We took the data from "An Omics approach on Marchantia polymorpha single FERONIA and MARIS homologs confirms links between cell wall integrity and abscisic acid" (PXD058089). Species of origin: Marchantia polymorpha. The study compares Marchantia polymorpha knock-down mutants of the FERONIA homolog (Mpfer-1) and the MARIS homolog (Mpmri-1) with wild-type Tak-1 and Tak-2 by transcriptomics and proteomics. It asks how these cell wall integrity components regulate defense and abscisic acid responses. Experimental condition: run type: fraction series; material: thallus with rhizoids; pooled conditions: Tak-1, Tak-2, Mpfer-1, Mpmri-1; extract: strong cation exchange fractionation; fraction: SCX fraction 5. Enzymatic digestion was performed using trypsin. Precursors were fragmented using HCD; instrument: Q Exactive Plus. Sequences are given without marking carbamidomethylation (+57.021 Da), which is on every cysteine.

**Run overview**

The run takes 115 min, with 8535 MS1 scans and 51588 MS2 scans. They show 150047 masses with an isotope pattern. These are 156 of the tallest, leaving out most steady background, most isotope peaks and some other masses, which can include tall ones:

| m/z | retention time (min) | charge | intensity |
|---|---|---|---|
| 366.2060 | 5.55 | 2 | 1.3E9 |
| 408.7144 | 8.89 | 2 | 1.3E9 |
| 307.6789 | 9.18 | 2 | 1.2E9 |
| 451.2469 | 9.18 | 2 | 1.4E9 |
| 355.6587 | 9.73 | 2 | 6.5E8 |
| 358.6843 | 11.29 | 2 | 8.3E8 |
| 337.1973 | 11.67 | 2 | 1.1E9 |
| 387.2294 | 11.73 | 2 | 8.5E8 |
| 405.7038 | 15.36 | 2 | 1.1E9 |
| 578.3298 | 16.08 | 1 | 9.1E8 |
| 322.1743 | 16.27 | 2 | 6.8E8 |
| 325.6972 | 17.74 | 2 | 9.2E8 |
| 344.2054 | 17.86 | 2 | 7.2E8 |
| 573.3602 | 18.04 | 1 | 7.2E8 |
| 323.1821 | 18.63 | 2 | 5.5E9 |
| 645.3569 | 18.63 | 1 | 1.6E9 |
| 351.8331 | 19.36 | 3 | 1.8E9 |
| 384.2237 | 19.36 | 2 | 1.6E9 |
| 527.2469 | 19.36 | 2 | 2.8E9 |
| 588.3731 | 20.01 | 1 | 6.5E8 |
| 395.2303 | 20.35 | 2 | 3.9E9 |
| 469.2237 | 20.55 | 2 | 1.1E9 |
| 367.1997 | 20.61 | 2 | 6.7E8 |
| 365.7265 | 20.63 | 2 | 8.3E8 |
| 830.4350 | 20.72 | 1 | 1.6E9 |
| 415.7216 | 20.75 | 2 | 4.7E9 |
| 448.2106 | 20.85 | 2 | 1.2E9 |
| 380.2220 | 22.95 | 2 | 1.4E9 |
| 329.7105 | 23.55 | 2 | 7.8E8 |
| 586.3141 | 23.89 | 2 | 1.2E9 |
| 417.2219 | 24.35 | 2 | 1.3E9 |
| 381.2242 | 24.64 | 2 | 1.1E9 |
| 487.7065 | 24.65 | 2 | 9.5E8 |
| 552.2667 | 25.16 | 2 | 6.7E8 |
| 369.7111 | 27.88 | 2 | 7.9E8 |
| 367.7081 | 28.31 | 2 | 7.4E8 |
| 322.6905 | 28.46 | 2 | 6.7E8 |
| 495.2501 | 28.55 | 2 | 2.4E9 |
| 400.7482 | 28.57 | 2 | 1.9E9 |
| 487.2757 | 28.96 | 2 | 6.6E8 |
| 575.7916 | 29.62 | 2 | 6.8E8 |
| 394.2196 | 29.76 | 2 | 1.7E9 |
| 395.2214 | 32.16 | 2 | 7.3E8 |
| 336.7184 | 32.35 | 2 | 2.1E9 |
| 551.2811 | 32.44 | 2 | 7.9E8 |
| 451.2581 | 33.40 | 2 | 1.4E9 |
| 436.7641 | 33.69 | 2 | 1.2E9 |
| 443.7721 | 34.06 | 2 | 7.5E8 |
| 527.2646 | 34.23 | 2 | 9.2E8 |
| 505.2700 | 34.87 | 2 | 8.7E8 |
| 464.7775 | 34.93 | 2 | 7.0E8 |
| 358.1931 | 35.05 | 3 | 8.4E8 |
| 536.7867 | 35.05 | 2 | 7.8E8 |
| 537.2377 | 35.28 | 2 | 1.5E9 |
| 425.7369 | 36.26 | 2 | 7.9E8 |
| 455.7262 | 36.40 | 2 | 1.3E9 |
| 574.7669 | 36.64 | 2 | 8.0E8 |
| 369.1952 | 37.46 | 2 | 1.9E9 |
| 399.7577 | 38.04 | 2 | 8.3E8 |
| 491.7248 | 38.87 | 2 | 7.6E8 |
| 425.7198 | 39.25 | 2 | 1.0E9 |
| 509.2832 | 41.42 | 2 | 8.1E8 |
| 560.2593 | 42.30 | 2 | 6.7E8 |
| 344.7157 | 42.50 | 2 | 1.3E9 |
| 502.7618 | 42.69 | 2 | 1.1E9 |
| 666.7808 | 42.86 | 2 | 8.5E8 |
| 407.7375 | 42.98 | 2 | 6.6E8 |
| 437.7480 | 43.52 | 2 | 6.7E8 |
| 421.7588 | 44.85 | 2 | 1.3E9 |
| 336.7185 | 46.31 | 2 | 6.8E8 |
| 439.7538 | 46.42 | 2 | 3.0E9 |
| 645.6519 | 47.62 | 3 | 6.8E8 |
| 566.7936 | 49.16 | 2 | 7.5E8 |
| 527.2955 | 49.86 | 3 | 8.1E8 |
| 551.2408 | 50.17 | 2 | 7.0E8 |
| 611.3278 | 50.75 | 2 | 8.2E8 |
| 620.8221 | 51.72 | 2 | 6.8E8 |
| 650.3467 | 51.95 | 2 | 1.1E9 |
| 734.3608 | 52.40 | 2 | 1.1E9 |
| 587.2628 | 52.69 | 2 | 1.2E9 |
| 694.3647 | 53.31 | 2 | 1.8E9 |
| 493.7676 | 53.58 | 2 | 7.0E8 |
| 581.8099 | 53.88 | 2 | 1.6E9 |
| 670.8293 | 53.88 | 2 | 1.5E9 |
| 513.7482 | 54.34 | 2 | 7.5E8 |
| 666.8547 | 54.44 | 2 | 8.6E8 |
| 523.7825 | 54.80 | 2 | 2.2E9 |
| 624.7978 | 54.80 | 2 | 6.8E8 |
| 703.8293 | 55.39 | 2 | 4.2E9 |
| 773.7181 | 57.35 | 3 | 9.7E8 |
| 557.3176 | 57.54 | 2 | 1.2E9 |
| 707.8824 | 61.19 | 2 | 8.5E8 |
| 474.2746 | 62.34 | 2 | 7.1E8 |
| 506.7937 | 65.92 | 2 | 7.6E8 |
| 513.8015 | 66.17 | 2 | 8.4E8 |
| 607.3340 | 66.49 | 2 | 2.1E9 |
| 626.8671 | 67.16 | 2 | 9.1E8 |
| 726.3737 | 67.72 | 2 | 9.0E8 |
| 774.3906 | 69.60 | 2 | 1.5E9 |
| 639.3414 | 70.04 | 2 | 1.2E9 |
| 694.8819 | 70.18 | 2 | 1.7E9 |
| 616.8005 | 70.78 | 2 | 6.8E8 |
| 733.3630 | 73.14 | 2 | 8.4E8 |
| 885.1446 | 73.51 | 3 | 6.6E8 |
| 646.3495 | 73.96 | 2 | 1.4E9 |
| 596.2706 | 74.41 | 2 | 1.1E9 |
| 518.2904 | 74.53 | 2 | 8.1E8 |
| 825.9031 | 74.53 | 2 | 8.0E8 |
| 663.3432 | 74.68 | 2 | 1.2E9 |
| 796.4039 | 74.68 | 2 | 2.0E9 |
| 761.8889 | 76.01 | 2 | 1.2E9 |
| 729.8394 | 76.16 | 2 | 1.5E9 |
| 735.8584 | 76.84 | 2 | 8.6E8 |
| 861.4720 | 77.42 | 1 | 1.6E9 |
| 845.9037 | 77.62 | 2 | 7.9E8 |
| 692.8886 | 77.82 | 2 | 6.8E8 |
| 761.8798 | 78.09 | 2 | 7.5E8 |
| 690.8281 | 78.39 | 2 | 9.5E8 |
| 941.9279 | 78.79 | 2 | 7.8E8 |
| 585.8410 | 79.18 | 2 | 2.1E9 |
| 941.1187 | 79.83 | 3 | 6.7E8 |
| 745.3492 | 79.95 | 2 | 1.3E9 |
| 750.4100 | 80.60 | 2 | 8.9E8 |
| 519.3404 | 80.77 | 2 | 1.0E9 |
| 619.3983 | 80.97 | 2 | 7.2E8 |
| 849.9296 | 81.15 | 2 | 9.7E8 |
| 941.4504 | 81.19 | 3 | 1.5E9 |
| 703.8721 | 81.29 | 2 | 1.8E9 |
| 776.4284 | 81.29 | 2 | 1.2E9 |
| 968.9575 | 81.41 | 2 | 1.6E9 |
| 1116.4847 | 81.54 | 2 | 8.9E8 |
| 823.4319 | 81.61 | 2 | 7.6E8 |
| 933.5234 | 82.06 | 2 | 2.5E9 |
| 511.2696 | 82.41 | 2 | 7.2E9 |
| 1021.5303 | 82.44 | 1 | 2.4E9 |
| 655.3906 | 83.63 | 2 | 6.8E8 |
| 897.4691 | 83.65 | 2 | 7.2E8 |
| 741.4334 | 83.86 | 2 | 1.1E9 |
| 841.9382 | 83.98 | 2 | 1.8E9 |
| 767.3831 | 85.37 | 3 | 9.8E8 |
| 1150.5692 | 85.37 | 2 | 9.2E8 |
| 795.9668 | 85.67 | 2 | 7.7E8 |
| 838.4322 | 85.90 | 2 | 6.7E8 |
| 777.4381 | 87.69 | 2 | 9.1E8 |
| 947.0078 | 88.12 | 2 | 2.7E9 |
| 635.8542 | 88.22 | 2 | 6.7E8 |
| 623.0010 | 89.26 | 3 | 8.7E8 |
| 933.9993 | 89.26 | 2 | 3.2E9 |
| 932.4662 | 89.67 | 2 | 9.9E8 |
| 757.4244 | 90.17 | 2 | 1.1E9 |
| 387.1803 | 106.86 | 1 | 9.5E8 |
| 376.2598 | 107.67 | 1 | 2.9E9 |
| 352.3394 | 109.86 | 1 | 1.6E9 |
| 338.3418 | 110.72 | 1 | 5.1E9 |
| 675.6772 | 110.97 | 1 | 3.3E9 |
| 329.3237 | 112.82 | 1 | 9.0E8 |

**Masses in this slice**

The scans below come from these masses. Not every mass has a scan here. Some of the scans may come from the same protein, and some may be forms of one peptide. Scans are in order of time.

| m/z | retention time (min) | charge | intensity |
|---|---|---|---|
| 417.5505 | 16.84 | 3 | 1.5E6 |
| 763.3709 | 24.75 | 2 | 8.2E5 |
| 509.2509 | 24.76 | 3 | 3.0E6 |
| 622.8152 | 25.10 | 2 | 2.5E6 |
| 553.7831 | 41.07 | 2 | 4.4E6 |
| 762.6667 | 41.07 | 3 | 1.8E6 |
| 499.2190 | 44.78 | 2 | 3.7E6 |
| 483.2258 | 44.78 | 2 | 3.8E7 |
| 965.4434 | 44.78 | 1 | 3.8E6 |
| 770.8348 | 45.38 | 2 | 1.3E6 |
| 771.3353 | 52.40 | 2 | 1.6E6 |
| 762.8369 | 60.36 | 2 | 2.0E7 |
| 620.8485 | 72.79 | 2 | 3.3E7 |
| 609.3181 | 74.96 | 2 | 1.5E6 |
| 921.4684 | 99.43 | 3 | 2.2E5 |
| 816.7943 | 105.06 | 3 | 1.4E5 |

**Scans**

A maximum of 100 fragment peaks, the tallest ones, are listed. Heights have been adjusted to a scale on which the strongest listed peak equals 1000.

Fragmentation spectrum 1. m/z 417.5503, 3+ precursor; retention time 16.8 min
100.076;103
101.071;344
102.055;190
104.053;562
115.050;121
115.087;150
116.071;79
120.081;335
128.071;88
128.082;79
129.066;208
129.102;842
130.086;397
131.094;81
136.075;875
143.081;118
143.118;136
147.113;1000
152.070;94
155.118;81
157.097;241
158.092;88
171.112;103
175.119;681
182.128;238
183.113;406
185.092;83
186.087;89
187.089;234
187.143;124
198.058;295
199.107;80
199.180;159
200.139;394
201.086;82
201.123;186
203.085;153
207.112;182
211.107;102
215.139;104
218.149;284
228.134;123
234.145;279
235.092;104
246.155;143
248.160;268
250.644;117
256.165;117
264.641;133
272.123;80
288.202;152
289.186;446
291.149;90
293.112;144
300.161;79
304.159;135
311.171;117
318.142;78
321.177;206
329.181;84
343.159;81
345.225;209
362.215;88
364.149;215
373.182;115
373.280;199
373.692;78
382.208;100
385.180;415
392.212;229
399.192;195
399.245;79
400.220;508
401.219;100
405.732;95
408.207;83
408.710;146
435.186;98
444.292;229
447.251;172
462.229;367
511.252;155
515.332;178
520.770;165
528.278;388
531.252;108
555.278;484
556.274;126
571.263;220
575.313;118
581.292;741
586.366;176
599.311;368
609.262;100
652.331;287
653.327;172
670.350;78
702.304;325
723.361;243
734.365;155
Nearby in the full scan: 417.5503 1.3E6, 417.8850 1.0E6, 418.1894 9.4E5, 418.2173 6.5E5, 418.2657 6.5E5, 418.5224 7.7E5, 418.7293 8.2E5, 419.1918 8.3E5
Fragment annotation: immonium Q 101.071; immonium E 102.055; y_1-H2O+ 129.102; y_1-NH3+ 130.086; immonium Y 136.075; y_1+ 147.113; b_2-H2O+ 182.128; b_2-NH3+ 183.113; b_2+ 200.139; y_2-NH3+ 201.123; y_2+ 218.149; b_5++ 264.641; internal-AEA 272.123; y_3+ 289.186; y_5++ 291.149; b_6++ 300.161; b_3-H2O+ 311.171; b_3+ 329.181; internal-AYE 364.149; b_4-H2O+ 382.208; b_4+ 400.220; b_8-H2O++ 408.207; internal-AAYE 435.186; b_5-NH3+ 511.252; b_5+ 528.278; y_5+ 581.292; b_6+ 599.311; y_6+ 652.331; b_7-NH3+ 653.327; b_7+ 670.350; y_7+ 723.361
Best match: KAEAQAAYEAAK - secure
Protein: STI1 domain-containing protein (Mp_1g11300, A0AAF6ANZ0)

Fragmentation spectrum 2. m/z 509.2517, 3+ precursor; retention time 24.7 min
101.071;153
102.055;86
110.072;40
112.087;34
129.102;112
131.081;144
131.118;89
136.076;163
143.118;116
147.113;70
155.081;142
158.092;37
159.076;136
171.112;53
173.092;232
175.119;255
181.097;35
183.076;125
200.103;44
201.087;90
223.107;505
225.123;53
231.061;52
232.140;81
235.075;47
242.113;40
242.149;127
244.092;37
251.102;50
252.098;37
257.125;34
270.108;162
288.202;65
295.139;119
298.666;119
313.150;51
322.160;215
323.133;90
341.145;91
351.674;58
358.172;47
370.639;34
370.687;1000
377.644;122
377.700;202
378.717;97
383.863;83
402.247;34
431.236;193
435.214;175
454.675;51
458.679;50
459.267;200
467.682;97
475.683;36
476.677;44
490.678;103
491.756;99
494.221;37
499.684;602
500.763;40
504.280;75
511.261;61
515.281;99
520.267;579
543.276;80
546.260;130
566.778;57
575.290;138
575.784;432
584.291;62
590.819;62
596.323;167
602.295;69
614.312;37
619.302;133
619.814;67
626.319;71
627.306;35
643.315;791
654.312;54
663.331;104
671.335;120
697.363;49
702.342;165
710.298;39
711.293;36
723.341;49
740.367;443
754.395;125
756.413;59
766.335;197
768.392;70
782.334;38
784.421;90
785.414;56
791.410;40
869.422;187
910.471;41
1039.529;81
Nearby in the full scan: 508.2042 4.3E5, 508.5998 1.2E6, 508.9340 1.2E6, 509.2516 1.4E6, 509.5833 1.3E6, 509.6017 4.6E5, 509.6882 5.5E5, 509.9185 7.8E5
Fragment annotation: immonium Q 101.071; a_1+ 102.055; immonium H 110.072; immonium R-NH3 112.087; y_1-NH3+ 158.092; a_2+ 173.092; y_1+ 175.119; b_2-H2O+ 183.076; b_2+ 201.087; internal-AQG 257.125; b_3-H2O+ 270.108; y_5++ 298.666; b_4-H2O+ 341.145; internal-ASAQ 358.172; y_7++ 377.700; y_3+ 402.247; y_8++ 435.214; y_4+ 459.267; y_9++ 491.756; y_10-H2O++ 511.261; y_10++ 520.267; y_11-H2O++ 575.290; y_11-NH3++ 575.784; y_11++ 584.291; y_5+ 596.323; y_12++ 619.814; y_13++ 663.331; y_7+ 754.395; y_8+ 869.422; y_10+ 1039.529
Best match: EASAQGLDGTHGQVR - secure
Protein: Rhodanese domain-containing protein (Mp_4g02090, A0AAF6B5E6)

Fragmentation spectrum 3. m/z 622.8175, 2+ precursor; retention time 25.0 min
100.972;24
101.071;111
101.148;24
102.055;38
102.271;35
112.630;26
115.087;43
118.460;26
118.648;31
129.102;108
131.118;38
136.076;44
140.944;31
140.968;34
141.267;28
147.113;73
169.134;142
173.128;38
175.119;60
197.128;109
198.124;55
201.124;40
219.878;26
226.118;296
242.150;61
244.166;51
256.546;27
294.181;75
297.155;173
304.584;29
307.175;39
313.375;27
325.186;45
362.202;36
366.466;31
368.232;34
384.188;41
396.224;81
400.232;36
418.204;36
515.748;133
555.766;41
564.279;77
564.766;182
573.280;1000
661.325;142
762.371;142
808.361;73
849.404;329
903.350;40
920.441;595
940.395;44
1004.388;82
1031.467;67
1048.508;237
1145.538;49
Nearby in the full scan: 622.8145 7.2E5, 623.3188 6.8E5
Fragment annotation: immonium Q 101.071; immonium E 102.055; a_2+ 169.134; y_1+ 175.119; b_2+ 197.128; internal-PQ-CO 198.124; internal-PQ 226.118; internal-PQA 297.155; b_3-H2O+ 307.175; b_3+ 325.186; internal-PQAS 384.188; b_4+ 396.224; y_3+ 418.204; y_10-H2O++ 515.748; y_11-H2O++ 564.279; y_11-NH3++ 564.766; y_11++ 573.280; y_6+ 661.325; y_7+ 762.371; y_8+ 849.404; y_9+ 920.441; y_10-NH3+ 1031.467; y_10+ 1048.508
Best match: VPQASTSGVNER - secure
Protein: Uncharacterized protein (AXG93_1335s1350, A0A176W7E2)

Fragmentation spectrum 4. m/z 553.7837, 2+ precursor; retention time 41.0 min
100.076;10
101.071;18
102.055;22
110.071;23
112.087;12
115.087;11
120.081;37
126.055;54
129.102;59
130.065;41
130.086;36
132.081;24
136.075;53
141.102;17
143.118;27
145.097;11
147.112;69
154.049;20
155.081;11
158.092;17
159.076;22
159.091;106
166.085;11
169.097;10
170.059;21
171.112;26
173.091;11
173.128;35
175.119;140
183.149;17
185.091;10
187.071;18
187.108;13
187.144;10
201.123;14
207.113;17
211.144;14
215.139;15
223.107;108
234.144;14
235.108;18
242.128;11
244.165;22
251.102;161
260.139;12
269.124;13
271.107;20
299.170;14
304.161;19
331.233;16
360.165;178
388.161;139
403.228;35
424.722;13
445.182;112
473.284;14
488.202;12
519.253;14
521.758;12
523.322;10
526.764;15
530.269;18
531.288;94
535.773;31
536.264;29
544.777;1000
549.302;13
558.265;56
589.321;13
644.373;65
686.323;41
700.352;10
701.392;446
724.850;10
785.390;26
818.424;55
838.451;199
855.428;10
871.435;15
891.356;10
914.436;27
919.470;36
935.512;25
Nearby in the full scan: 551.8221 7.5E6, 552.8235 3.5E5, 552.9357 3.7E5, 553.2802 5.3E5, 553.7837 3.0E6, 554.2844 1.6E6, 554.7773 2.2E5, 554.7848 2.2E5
Fragment annotation: immonium Q 101.071; immonium E 102.055; y_1-H2O+ 129.102; y_1-NH3+ 130.086; y_1+ 147.112; immonium W 159.091; a_2+ 260.139; y_3+ 331.233; y_5+ 589.321; y_6-NH3+ 700.352; y_7+ 818.424; y_8+ 919.470
Best match: WTTQEEALK picked at isotope +1 - favoured
Protein: Matrin-type domain-containing protein (AXG93_2742s1020, A0A176VGF5), if the peptide is right

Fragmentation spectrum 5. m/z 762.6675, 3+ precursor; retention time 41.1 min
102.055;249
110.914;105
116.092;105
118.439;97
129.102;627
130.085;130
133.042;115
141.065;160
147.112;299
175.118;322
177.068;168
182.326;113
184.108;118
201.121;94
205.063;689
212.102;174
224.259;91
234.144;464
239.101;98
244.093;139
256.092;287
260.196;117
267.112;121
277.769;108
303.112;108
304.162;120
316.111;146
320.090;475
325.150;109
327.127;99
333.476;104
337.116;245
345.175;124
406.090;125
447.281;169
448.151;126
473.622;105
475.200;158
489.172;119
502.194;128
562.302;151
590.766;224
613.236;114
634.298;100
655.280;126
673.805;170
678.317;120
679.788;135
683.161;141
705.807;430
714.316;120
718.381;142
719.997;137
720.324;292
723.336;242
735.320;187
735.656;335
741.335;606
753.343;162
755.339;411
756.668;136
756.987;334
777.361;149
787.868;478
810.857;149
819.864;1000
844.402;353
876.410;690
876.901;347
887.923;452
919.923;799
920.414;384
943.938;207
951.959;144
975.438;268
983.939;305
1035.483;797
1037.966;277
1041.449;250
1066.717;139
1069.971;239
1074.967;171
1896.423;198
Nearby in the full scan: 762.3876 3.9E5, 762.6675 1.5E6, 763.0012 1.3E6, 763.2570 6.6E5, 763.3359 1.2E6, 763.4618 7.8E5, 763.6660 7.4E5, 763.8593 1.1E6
Fragment annotation: immonium E 102.055; y_1-H2O+ 129.102; y_1-NH3+ 130.085; b_2-CH4SO+ 141.065; y_1+ 147.112; a_2+ 177.068; b_2+ 205.063; y_2+ 234.144; b_3-CH4SO+ 256.092; b_3+ 320.090; y_3-H2O+ 345.175; b_4+ 448.151; y_10++ 590.766; y_11++ 655.280; y_12-CH4SO++ 673.805; y_12++ 705.807; p-CH4SO+++ 741.335; y_13++ 755.339; p-H2O+++ 756.668; p-NH3+++ 756.987; y_14-CH4SO++ 787.868; y_14-H2O++ 810.857; y_14++ 819.864; y_15-CH4SO++ 844.402; y_15++ 876.410; y_16-CH4SO++ 887.923; y_16++ 919.923; y_17-NH3++ 975.438; y_17++ 983.939; y_18++ 1041.449; y_19++ 1069.971
Best match: M[+15.9949]GDQSIEVTEEM[+15.9949]RDAAQESK - secure
Protein: STI1 domain-containing protein (Mp_1g11300, A0AAF6ANZ0)

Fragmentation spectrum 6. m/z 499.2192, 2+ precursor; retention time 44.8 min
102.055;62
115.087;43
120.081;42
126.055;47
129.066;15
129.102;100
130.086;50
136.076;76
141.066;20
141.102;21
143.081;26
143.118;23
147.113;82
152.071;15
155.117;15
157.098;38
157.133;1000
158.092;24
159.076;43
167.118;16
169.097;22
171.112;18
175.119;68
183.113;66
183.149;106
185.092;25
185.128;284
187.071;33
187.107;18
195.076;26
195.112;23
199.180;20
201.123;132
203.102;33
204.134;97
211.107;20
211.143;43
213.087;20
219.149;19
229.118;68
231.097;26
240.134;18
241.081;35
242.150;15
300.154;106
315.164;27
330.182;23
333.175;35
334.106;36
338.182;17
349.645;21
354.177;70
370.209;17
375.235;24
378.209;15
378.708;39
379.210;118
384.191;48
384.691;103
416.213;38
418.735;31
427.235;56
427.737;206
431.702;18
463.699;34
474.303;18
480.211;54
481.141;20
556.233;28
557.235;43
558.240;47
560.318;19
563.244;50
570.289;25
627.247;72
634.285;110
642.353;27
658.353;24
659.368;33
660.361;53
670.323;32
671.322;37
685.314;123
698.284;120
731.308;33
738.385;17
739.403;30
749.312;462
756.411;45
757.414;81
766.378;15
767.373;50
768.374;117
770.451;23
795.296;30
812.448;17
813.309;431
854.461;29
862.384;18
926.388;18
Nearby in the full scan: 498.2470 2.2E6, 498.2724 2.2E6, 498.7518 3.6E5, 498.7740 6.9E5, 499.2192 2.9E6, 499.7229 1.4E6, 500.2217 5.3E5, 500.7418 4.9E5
Fragment annotation: immonium E 102.055; y_1-H2O+ 129.102; y_1-NH3+ 130.086; y_1+ 147.113; a_2+ 157.133; b_2-H2O+ 167.118; b_2+ 185.128; y_2-NH3+ 187.107; y_2+ 204.134; b_3+ 300.154; y_3-H2O+ 315.164; y_3+ 333.175; internal-DAM[+15.9949] 334.106; y_6++ 349.645; y_4-CH4SO+ 416.213; y_8-CH4SO++ 431.702; y_8++ 463.699; y_4+ 480.211; internal-DAM[+15.9949]M[+15.9949] 481.141; y_5-CH4SO+ 563.244; y_5+ 627.247; y_6-CH4SO+ 634.285; y_6+ 698.284; y_7-CH4SO+ 749.312; y_7-H2O+ 795.296; y_7+ 813.309; y_8+ 926.388
Best match: ALDAM[+15.9949]M[+15.9949]EGK - secure
Protein: STI1 domain-containing protein (Mp_1g11300, A0AAF6ANZ0)

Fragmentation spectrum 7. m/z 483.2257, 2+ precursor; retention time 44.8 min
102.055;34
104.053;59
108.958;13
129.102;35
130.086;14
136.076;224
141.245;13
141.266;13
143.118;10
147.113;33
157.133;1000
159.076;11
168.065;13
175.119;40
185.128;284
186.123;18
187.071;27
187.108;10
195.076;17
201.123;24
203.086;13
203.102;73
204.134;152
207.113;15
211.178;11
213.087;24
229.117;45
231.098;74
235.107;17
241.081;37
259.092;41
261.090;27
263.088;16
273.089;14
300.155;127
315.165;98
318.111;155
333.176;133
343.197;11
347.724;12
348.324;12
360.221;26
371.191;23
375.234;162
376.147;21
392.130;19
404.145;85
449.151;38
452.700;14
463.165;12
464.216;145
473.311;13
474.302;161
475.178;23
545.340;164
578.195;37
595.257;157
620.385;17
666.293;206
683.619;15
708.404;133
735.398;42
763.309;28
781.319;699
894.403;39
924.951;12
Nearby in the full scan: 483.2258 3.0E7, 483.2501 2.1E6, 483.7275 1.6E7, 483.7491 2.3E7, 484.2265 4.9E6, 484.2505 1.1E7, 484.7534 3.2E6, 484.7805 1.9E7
Compared with scan 6, the neutral mass is about 31.99 Da lighter. Recurring here: scan 6's b_2+, b_3+, y_1+, y_2+ and y_3+. Shifted by that mass: that scan's y_5+ to 595.257, y_6+ to 666.293, y_7+ to 781.319, y_8+ to 894.403.
Fragment annotation: immonium E 102.055; immonium M 104.053; y_1-H2O+ 129.102; y_1-NH3+ 130.086; y_1+ 147.113; a_2+ 157.133; internal-DA-CO 159.076; b_2+ 185.128; y_2-H2O+ 186.123; internal-DA 187.071; y_2-NH3+ 187.108; internal-LD-CO 201.123; internal-AM 203.086; y_2+ 204.134; internal-LD 229.117; internal-ME 261.090; internal-MM 263.088; b_3+ 300.155; y_3-H2O+ 315.165; internal-DAM 318.111; y_3+ 333.176; a_4+ 343.197; b_4+ 371.191; internal-MME 392.130; internal-DAMM 449.151; internal-AMME 463.165; y_4+ 464.216; y_5+ 595.257; y_6+ 666.293; y_7-H2O+ 763.309; y_7+ 781.319; y_8+ 894.403
Best match: ALDAMMEGK - secure
Protein: STI1 domain-containing protein (Mp_1g11300, A0AAF6ANZ0)
Probable co-eluting peptide: EEYAVSIR, charge 2, m/z 483.75; its peaks: y_1+ 175.119; b_2+ 259.092; y_3+ 375.234; y_4+ 474.302; y_5+ 545.340; y_6+ 708.404

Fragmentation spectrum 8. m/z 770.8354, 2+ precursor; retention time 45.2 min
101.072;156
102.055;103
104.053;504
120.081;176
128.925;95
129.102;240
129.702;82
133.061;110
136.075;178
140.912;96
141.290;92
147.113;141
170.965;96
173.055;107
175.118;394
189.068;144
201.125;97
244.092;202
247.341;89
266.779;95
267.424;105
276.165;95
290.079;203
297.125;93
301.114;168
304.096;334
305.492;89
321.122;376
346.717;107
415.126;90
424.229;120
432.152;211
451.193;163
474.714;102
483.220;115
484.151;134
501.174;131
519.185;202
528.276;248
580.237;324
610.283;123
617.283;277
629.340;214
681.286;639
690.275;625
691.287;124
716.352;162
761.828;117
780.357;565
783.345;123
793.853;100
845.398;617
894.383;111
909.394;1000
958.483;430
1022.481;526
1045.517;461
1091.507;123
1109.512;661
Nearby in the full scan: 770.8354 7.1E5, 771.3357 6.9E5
Fragment annotation: immonium Q 101.072; immonium E 102.055; immonium M 104.053; internal-GD 173.055; y_1+ 175.118; b_2+ 189.068; internal-SI 201.125; internal-DQ 244.092; internal-GDQ 301.114; b_3+ 304.096; b_4-NH3+ 415.126; b_4+ 432.152; y_3+ 451.193; b_5-H2O+ 501.174; b_5+ 519.185; y_4+ 580.237; y_10-H2O++ 610.283; y_5-CH4SO+ 617.283; y_5+ 681.286; y_6-CH4SO+ 716.352; p-H2O++ 761.828; y_6+ 780.357; y_7-CH4SO+ 845.398; y_7+ 909.394; y_8-CH4SO+ 958.483; y_8+ 1022.481; y_9-CH4SO+ 1045.517; y_9-H2O+ 1091.507; y_9+ 1109.512
Best match: MGDQSIEVTEEM[+15.9949]R - secure
Protein: STI1 domain-containing protein (Mp_1g11300, A0AAF6ANZ0)

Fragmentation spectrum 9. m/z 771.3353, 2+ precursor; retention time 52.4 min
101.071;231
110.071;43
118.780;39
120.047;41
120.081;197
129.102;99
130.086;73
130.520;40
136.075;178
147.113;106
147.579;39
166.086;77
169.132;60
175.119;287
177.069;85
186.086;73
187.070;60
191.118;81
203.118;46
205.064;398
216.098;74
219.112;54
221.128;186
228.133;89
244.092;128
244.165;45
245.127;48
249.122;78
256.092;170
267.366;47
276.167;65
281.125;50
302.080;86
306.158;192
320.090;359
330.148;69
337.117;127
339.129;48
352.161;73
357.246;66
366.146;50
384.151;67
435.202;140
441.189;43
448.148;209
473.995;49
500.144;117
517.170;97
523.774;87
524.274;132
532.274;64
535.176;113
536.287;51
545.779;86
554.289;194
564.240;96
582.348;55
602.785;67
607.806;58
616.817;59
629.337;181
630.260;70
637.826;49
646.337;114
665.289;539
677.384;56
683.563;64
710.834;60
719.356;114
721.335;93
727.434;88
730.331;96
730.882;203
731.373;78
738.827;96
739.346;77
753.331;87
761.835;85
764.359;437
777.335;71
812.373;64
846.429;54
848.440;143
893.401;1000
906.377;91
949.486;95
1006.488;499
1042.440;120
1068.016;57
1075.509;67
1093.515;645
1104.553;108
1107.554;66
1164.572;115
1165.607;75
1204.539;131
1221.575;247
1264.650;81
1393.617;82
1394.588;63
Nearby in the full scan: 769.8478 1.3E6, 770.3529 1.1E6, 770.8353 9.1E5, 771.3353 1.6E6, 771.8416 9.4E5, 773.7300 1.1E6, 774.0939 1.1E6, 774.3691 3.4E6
Fragment annotation: immonium Q 101.071; a_1+ 120.047; y_1+ 175.119; a_2+ 177.069; b_2+ 205.064; internal-QS 216.098; internal-DQ 244.092; b_3-CH4SO+ 256.092; b_3-H2O+ 302.080; y_2+ 306.158; b_3+ 320.090; b_4-CH4SO+ 384.151; y_3+ 435.202; b_4+ 448.148; b_5-H2O+ 517.170; b_5+ 535.176; y_4+ 564.240; y_10-NH3++ 602.785; b_6-H2O+ 630.260; y_5+ 665.289; p-H2O++ 761.835; y_6+ 764.359; b_8-CH4SO+ 812.373; y_7+ 893.401; y_8+ 1006.488; y_9-H2O+ 1075.509; y_9+ 1093.515; y_10-NH3+ 1204.539; y_10+ 1221.575; y_12+ 1393.617
Best match: M[+15.9949]GDQSIEVTEEMR picked at isotope +1 - secure
Protein: STI1 domain-containing protein (Mp_1g11300, A0AAF6ANZ0)

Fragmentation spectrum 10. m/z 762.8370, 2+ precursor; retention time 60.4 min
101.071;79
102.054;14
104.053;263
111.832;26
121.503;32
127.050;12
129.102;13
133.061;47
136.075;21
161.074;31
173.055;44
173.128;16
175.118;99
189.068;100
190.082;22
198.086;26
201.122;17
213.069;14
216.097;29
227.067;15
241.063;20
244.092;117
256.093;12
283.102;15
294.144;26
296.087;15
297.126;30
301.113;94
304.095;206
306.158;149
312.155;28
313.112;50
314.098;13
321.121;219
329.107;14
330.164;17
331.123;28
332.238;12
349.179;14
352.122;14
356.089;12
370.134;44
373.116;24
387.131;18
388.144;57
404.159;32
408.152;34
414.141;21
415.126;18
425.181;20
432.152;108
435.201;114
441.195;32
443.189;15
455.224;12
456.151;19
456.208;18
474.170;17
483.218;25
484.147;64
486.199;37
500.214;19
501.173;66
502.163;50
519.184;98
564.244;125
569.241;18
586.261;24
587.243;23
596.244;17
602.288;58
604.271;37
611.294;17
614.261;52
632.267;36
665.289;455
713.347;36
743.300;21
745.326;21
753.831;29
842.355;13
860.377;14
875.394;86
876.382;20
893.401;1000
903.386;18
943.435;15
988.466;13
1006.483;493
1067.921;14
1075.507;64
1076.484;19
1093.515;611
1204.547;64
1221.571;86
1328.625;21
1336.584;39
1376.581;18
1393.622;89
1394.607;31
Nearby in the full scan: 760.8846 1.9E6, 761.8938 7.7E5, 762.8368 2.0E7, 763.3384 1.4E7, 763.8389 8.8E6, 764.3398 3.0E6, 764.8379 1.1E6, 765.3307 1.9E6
Against scan 8, the neutral mass is about 16.00 Da lighter. Shared peaks include that scan's b_2+, b_3+, b_4+, b_5+ and y_1+. Moved by the same mass: scan 8's y_3+ to 435.201, y_4+ to 564.244, y_5+ to 665.289, y_7+ to 893.401, y_8+ to 1006.483.
Fragment annotation: immonium Q 101.071; immonium E 102.054; immonium M 104.053; a_2+ 161.074; internal-GD 173.055; internal-SI-CO 173.128; y_1+ 175.118; b_2+ 189.068; internal-QS-H2O 198.086; internal-SI 201.122; internal-QS 216.097; internal-DQ 244.092; internal-GDQ 301.113; b_3+ 304.095; y_2+ 306.158; internal-SIE-H2O 312.155; internal-DQS-H2O 313.112; internal-SIE 330.164; internal-DQS 331.123; internal-GDQS 388.144; a_4+ 404.159; b_4-H2O+ 414.141; b_4-NH3+ 415.126; b_4+ 432.152; y_3+ 435.201; b_5-H2O+ 501.173; b_5-NH3+ 502.163; b_5+ 519.184; y_4+ 564.244; y_10-H2O++ 602.288; a_6+ 604.271; y_10++ 611.294; b_6-H2O+ 614.261; b_6+ 632.267; y_5+ 665.289; b_7-H2O+ 743.300; p-H2O++ 753.831; b_8+ 860.377; y_7-H2O+ 875.394; y_7+ 893.401; y_8-H2O+ 988.466; y_8+ 1006.483; y_9-H2O+ 1075.507; y_9-NH3+ 1076.484; y_9+ 1093.515; y_10-NH3+ 1204.547; y_10+ 1221.571; y_12+ 1393.622
Best match: MGDQSIEVTEEMR - secure
Protein: STI1 domain-containing protein (Mp_1g11300, A0AAF6ANZ0)

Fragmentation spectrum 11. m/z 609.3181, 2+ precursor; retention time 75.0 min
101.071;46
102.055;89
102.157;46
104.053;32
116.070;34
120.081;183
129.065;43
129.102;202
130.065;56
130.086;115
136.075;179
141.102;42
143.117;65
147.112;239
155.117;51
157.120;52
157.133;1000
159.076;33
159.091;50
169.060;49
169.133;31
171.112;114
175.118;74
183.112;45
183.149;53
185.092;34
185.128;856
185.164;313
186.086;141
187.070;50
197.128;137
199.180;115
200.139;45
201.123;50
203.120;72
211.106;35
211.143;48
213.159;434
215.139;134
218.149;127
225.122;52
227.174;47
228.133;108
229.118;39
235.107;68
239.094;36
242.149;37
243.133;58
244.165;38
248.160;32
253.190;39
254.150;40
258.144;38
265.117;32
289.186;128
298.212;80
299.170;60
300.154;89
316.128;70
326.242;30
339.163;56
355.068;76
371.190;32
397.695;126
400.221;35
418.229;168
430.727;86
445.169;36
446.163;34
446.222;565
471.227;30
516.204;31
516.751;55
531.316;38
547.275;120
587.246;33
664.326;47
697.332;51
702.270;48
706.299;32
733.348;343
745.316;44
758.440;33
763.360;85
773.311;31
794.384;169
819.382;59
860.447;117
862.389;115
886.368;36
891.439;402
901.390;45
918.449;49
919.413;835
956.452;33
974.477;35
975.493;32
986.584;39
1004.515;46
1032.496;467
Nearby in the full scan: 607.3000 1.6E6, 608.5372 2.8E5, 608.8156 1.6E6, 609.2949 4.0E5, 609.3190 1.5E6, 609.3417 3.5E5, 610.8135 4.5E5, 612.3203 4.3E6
Fragment annotation: immonium E 102.055; y_1-H2O+ 129.102; y_1-NH3+ 130.086; internal-LG-CO 143.117; y_1+ 147.112; a_2+ 157.133; internal-GE-CO 159.076; immonium W 159.091; internal-GE-H2O 169.060; internal-LG 171.112; b_2+ 185.128; internal-GE 187.070; internal-LL-CO 199.180; y_2-H2O+ 200.139; y_2-NH3+ 201.123; y_2+ 218.149; internal-LL 227.174; y_3+ 289.186; b_3+ 298.212; internal-LGE 300.154; internal-EW 316.128; y_4-H2O+ 400.221; y_4+ 418.229; internal-EWE 445.169; internal-WEEA 516.204; y_9++ 516.751; y_5+ 547.275; y_6+ 733.348; y_7+ 862.389; y_8+ 919.413; y_9+ 1032.496
Best match: ALLGEWEEAAK picked at isotope +1 - secure
Protein: STI1 domain-containing protein (Mp_1g11300, A0AAF6ANZ0)

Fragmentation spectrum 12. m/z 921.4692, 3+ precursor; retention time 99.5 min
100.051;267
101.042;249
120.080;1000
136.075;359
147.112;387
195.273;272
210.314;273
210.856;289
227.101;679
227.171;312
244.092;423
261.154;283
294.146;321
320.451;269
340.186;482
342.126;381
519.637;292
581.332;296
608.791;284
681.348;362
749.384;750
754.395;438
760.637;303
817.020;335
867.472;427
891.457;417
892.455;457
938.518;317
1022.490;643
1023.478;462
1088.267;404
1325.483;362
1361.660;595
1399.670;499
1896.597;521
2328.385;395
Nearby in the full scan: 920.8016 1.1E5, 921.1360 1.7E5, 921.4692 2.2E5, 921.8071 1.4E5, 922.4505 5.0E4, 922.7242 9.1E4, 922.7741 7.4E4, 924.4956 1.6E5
Fragment annotation: immonium F 120.080; y_1+ 147.112; y_2+ 294.146; internal-PEI 340.186; internal-DPE 342.126; y_12++ 681.348; y_6+ 749.384; b_7+ 754.395; b_8+ 867.472; y_8+ 891.457; y_8+ M+1 892.455; b_9+ 938.518; y_9+ 1022.490; y_12+ 1361.660
Best match: ILSDPDLLAAFQDPEIMAALQDVM[+15.9949]K picked at isotope +2 - probable
Protein: STI1 domain-containing protein (Mp_1g11300, A0AAF6ANZ0)

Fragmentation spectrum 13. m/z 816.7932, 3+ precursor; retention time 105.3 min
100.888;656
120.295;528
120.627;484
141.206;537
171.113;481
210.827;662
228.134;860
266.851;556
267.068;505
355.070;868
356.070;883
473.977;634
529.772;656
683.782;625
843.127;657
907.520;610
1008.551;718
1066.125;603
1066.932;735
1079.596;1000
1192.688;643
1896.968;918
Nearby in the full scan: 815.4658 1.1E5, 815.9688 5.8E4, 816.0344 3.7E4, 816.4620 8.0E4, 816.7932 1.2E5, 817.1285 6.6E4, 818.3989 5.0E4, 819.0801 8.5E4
Fragment annotation: none made
Best match: no peptide assigned

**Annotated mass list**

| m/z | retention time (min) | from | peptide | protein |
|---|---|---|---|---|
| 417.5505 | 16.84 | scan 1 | KAEAQAAYEAAK | STI1 domain-containing protein (A0AAF6ANZ0) |
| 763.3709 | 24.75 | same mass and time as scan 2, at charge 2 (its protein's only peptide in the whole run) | EASAQGLDGTHGQVR | Rhodanese domain-containing protein (A0AAF6B5E6) (rests on one peptide) |
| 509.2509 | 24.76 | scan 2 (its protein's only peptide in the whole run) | EASAQGLDGTHGQVR | Rhodanese domain-containing protein (A0AAF6B5E6) (rests on one peptide) |
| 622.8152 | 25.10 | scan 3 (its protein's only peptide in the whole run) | VPQASTSGVNER | Uncharacterized protein (A0A176W7E2) (rests on one peptide) |
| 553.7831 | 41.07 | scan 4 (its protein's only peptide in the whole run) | WTTQEEALK picked at isotope +1 (uncertain) | Matrin-type domain-containing protein (A0A176VGF5), if the peptide is right (rests on one peptide) |
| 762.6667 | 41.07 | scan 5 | M[+15.9949]GDQSIEVTEEM[+15.9949]RDAAQESK | STI1 domain-containing protein (A0AAF6ANZ0) |
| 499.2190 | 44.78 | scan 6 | ALDAM[+15.9949]M[+15.9949]EGK | STI1 domain-containing protein (A0AAF6ANZ0) |
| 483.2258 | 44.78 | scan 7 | ALDAMMEGK | STI1 domain-containing protein (A0AAF6ANZ0) |
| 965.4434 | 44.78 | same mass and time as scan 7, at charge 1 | ALDAMMEGK | STI1 domain-containing protein (A0AAF6ANZ0) |
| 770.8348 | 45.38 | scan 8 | MGDQSIEVTEEM[+15.9949]R | STI1 domain-containing protein (A0AAF6ANZ0) |
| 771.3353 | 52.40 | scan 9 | M[+15.9949]GDQSIEVTEEMR picked at isotope +1 | STI1 domain-containing protein (A0AAF6ANZ0) |
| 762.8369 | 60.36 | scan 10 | MGDQSIEVTEEMR | STI1 domain-containing protein (A0AAF6ANZ0) |
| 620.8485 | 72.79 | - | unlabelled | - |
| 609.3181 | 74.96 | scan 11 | ALLGEWEEAAK picked at isotope +1 | STI1 domain-containing protein (A0AAF6ANZ0) |
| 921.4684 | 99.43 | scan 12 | ILSDPDLLAAFQDPEIMAALQDVM[+15.9949]K picked at isotope +2 | STI1 domain-containing protein (A0AAF6ANZ0) |
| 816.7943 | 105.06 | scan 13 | unlabelled | - |

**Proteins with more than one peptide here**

- Scans 1, 5, 6, 7, 8, 9, 10, 11 and 12: 6 peptides of STI1 domain-containing protein (Mp_1g11300, A0AAF6ANZ0). These scans cover residues 120-139, 142-150, 214-224, 279-290 and 361-385 of its 421 residues.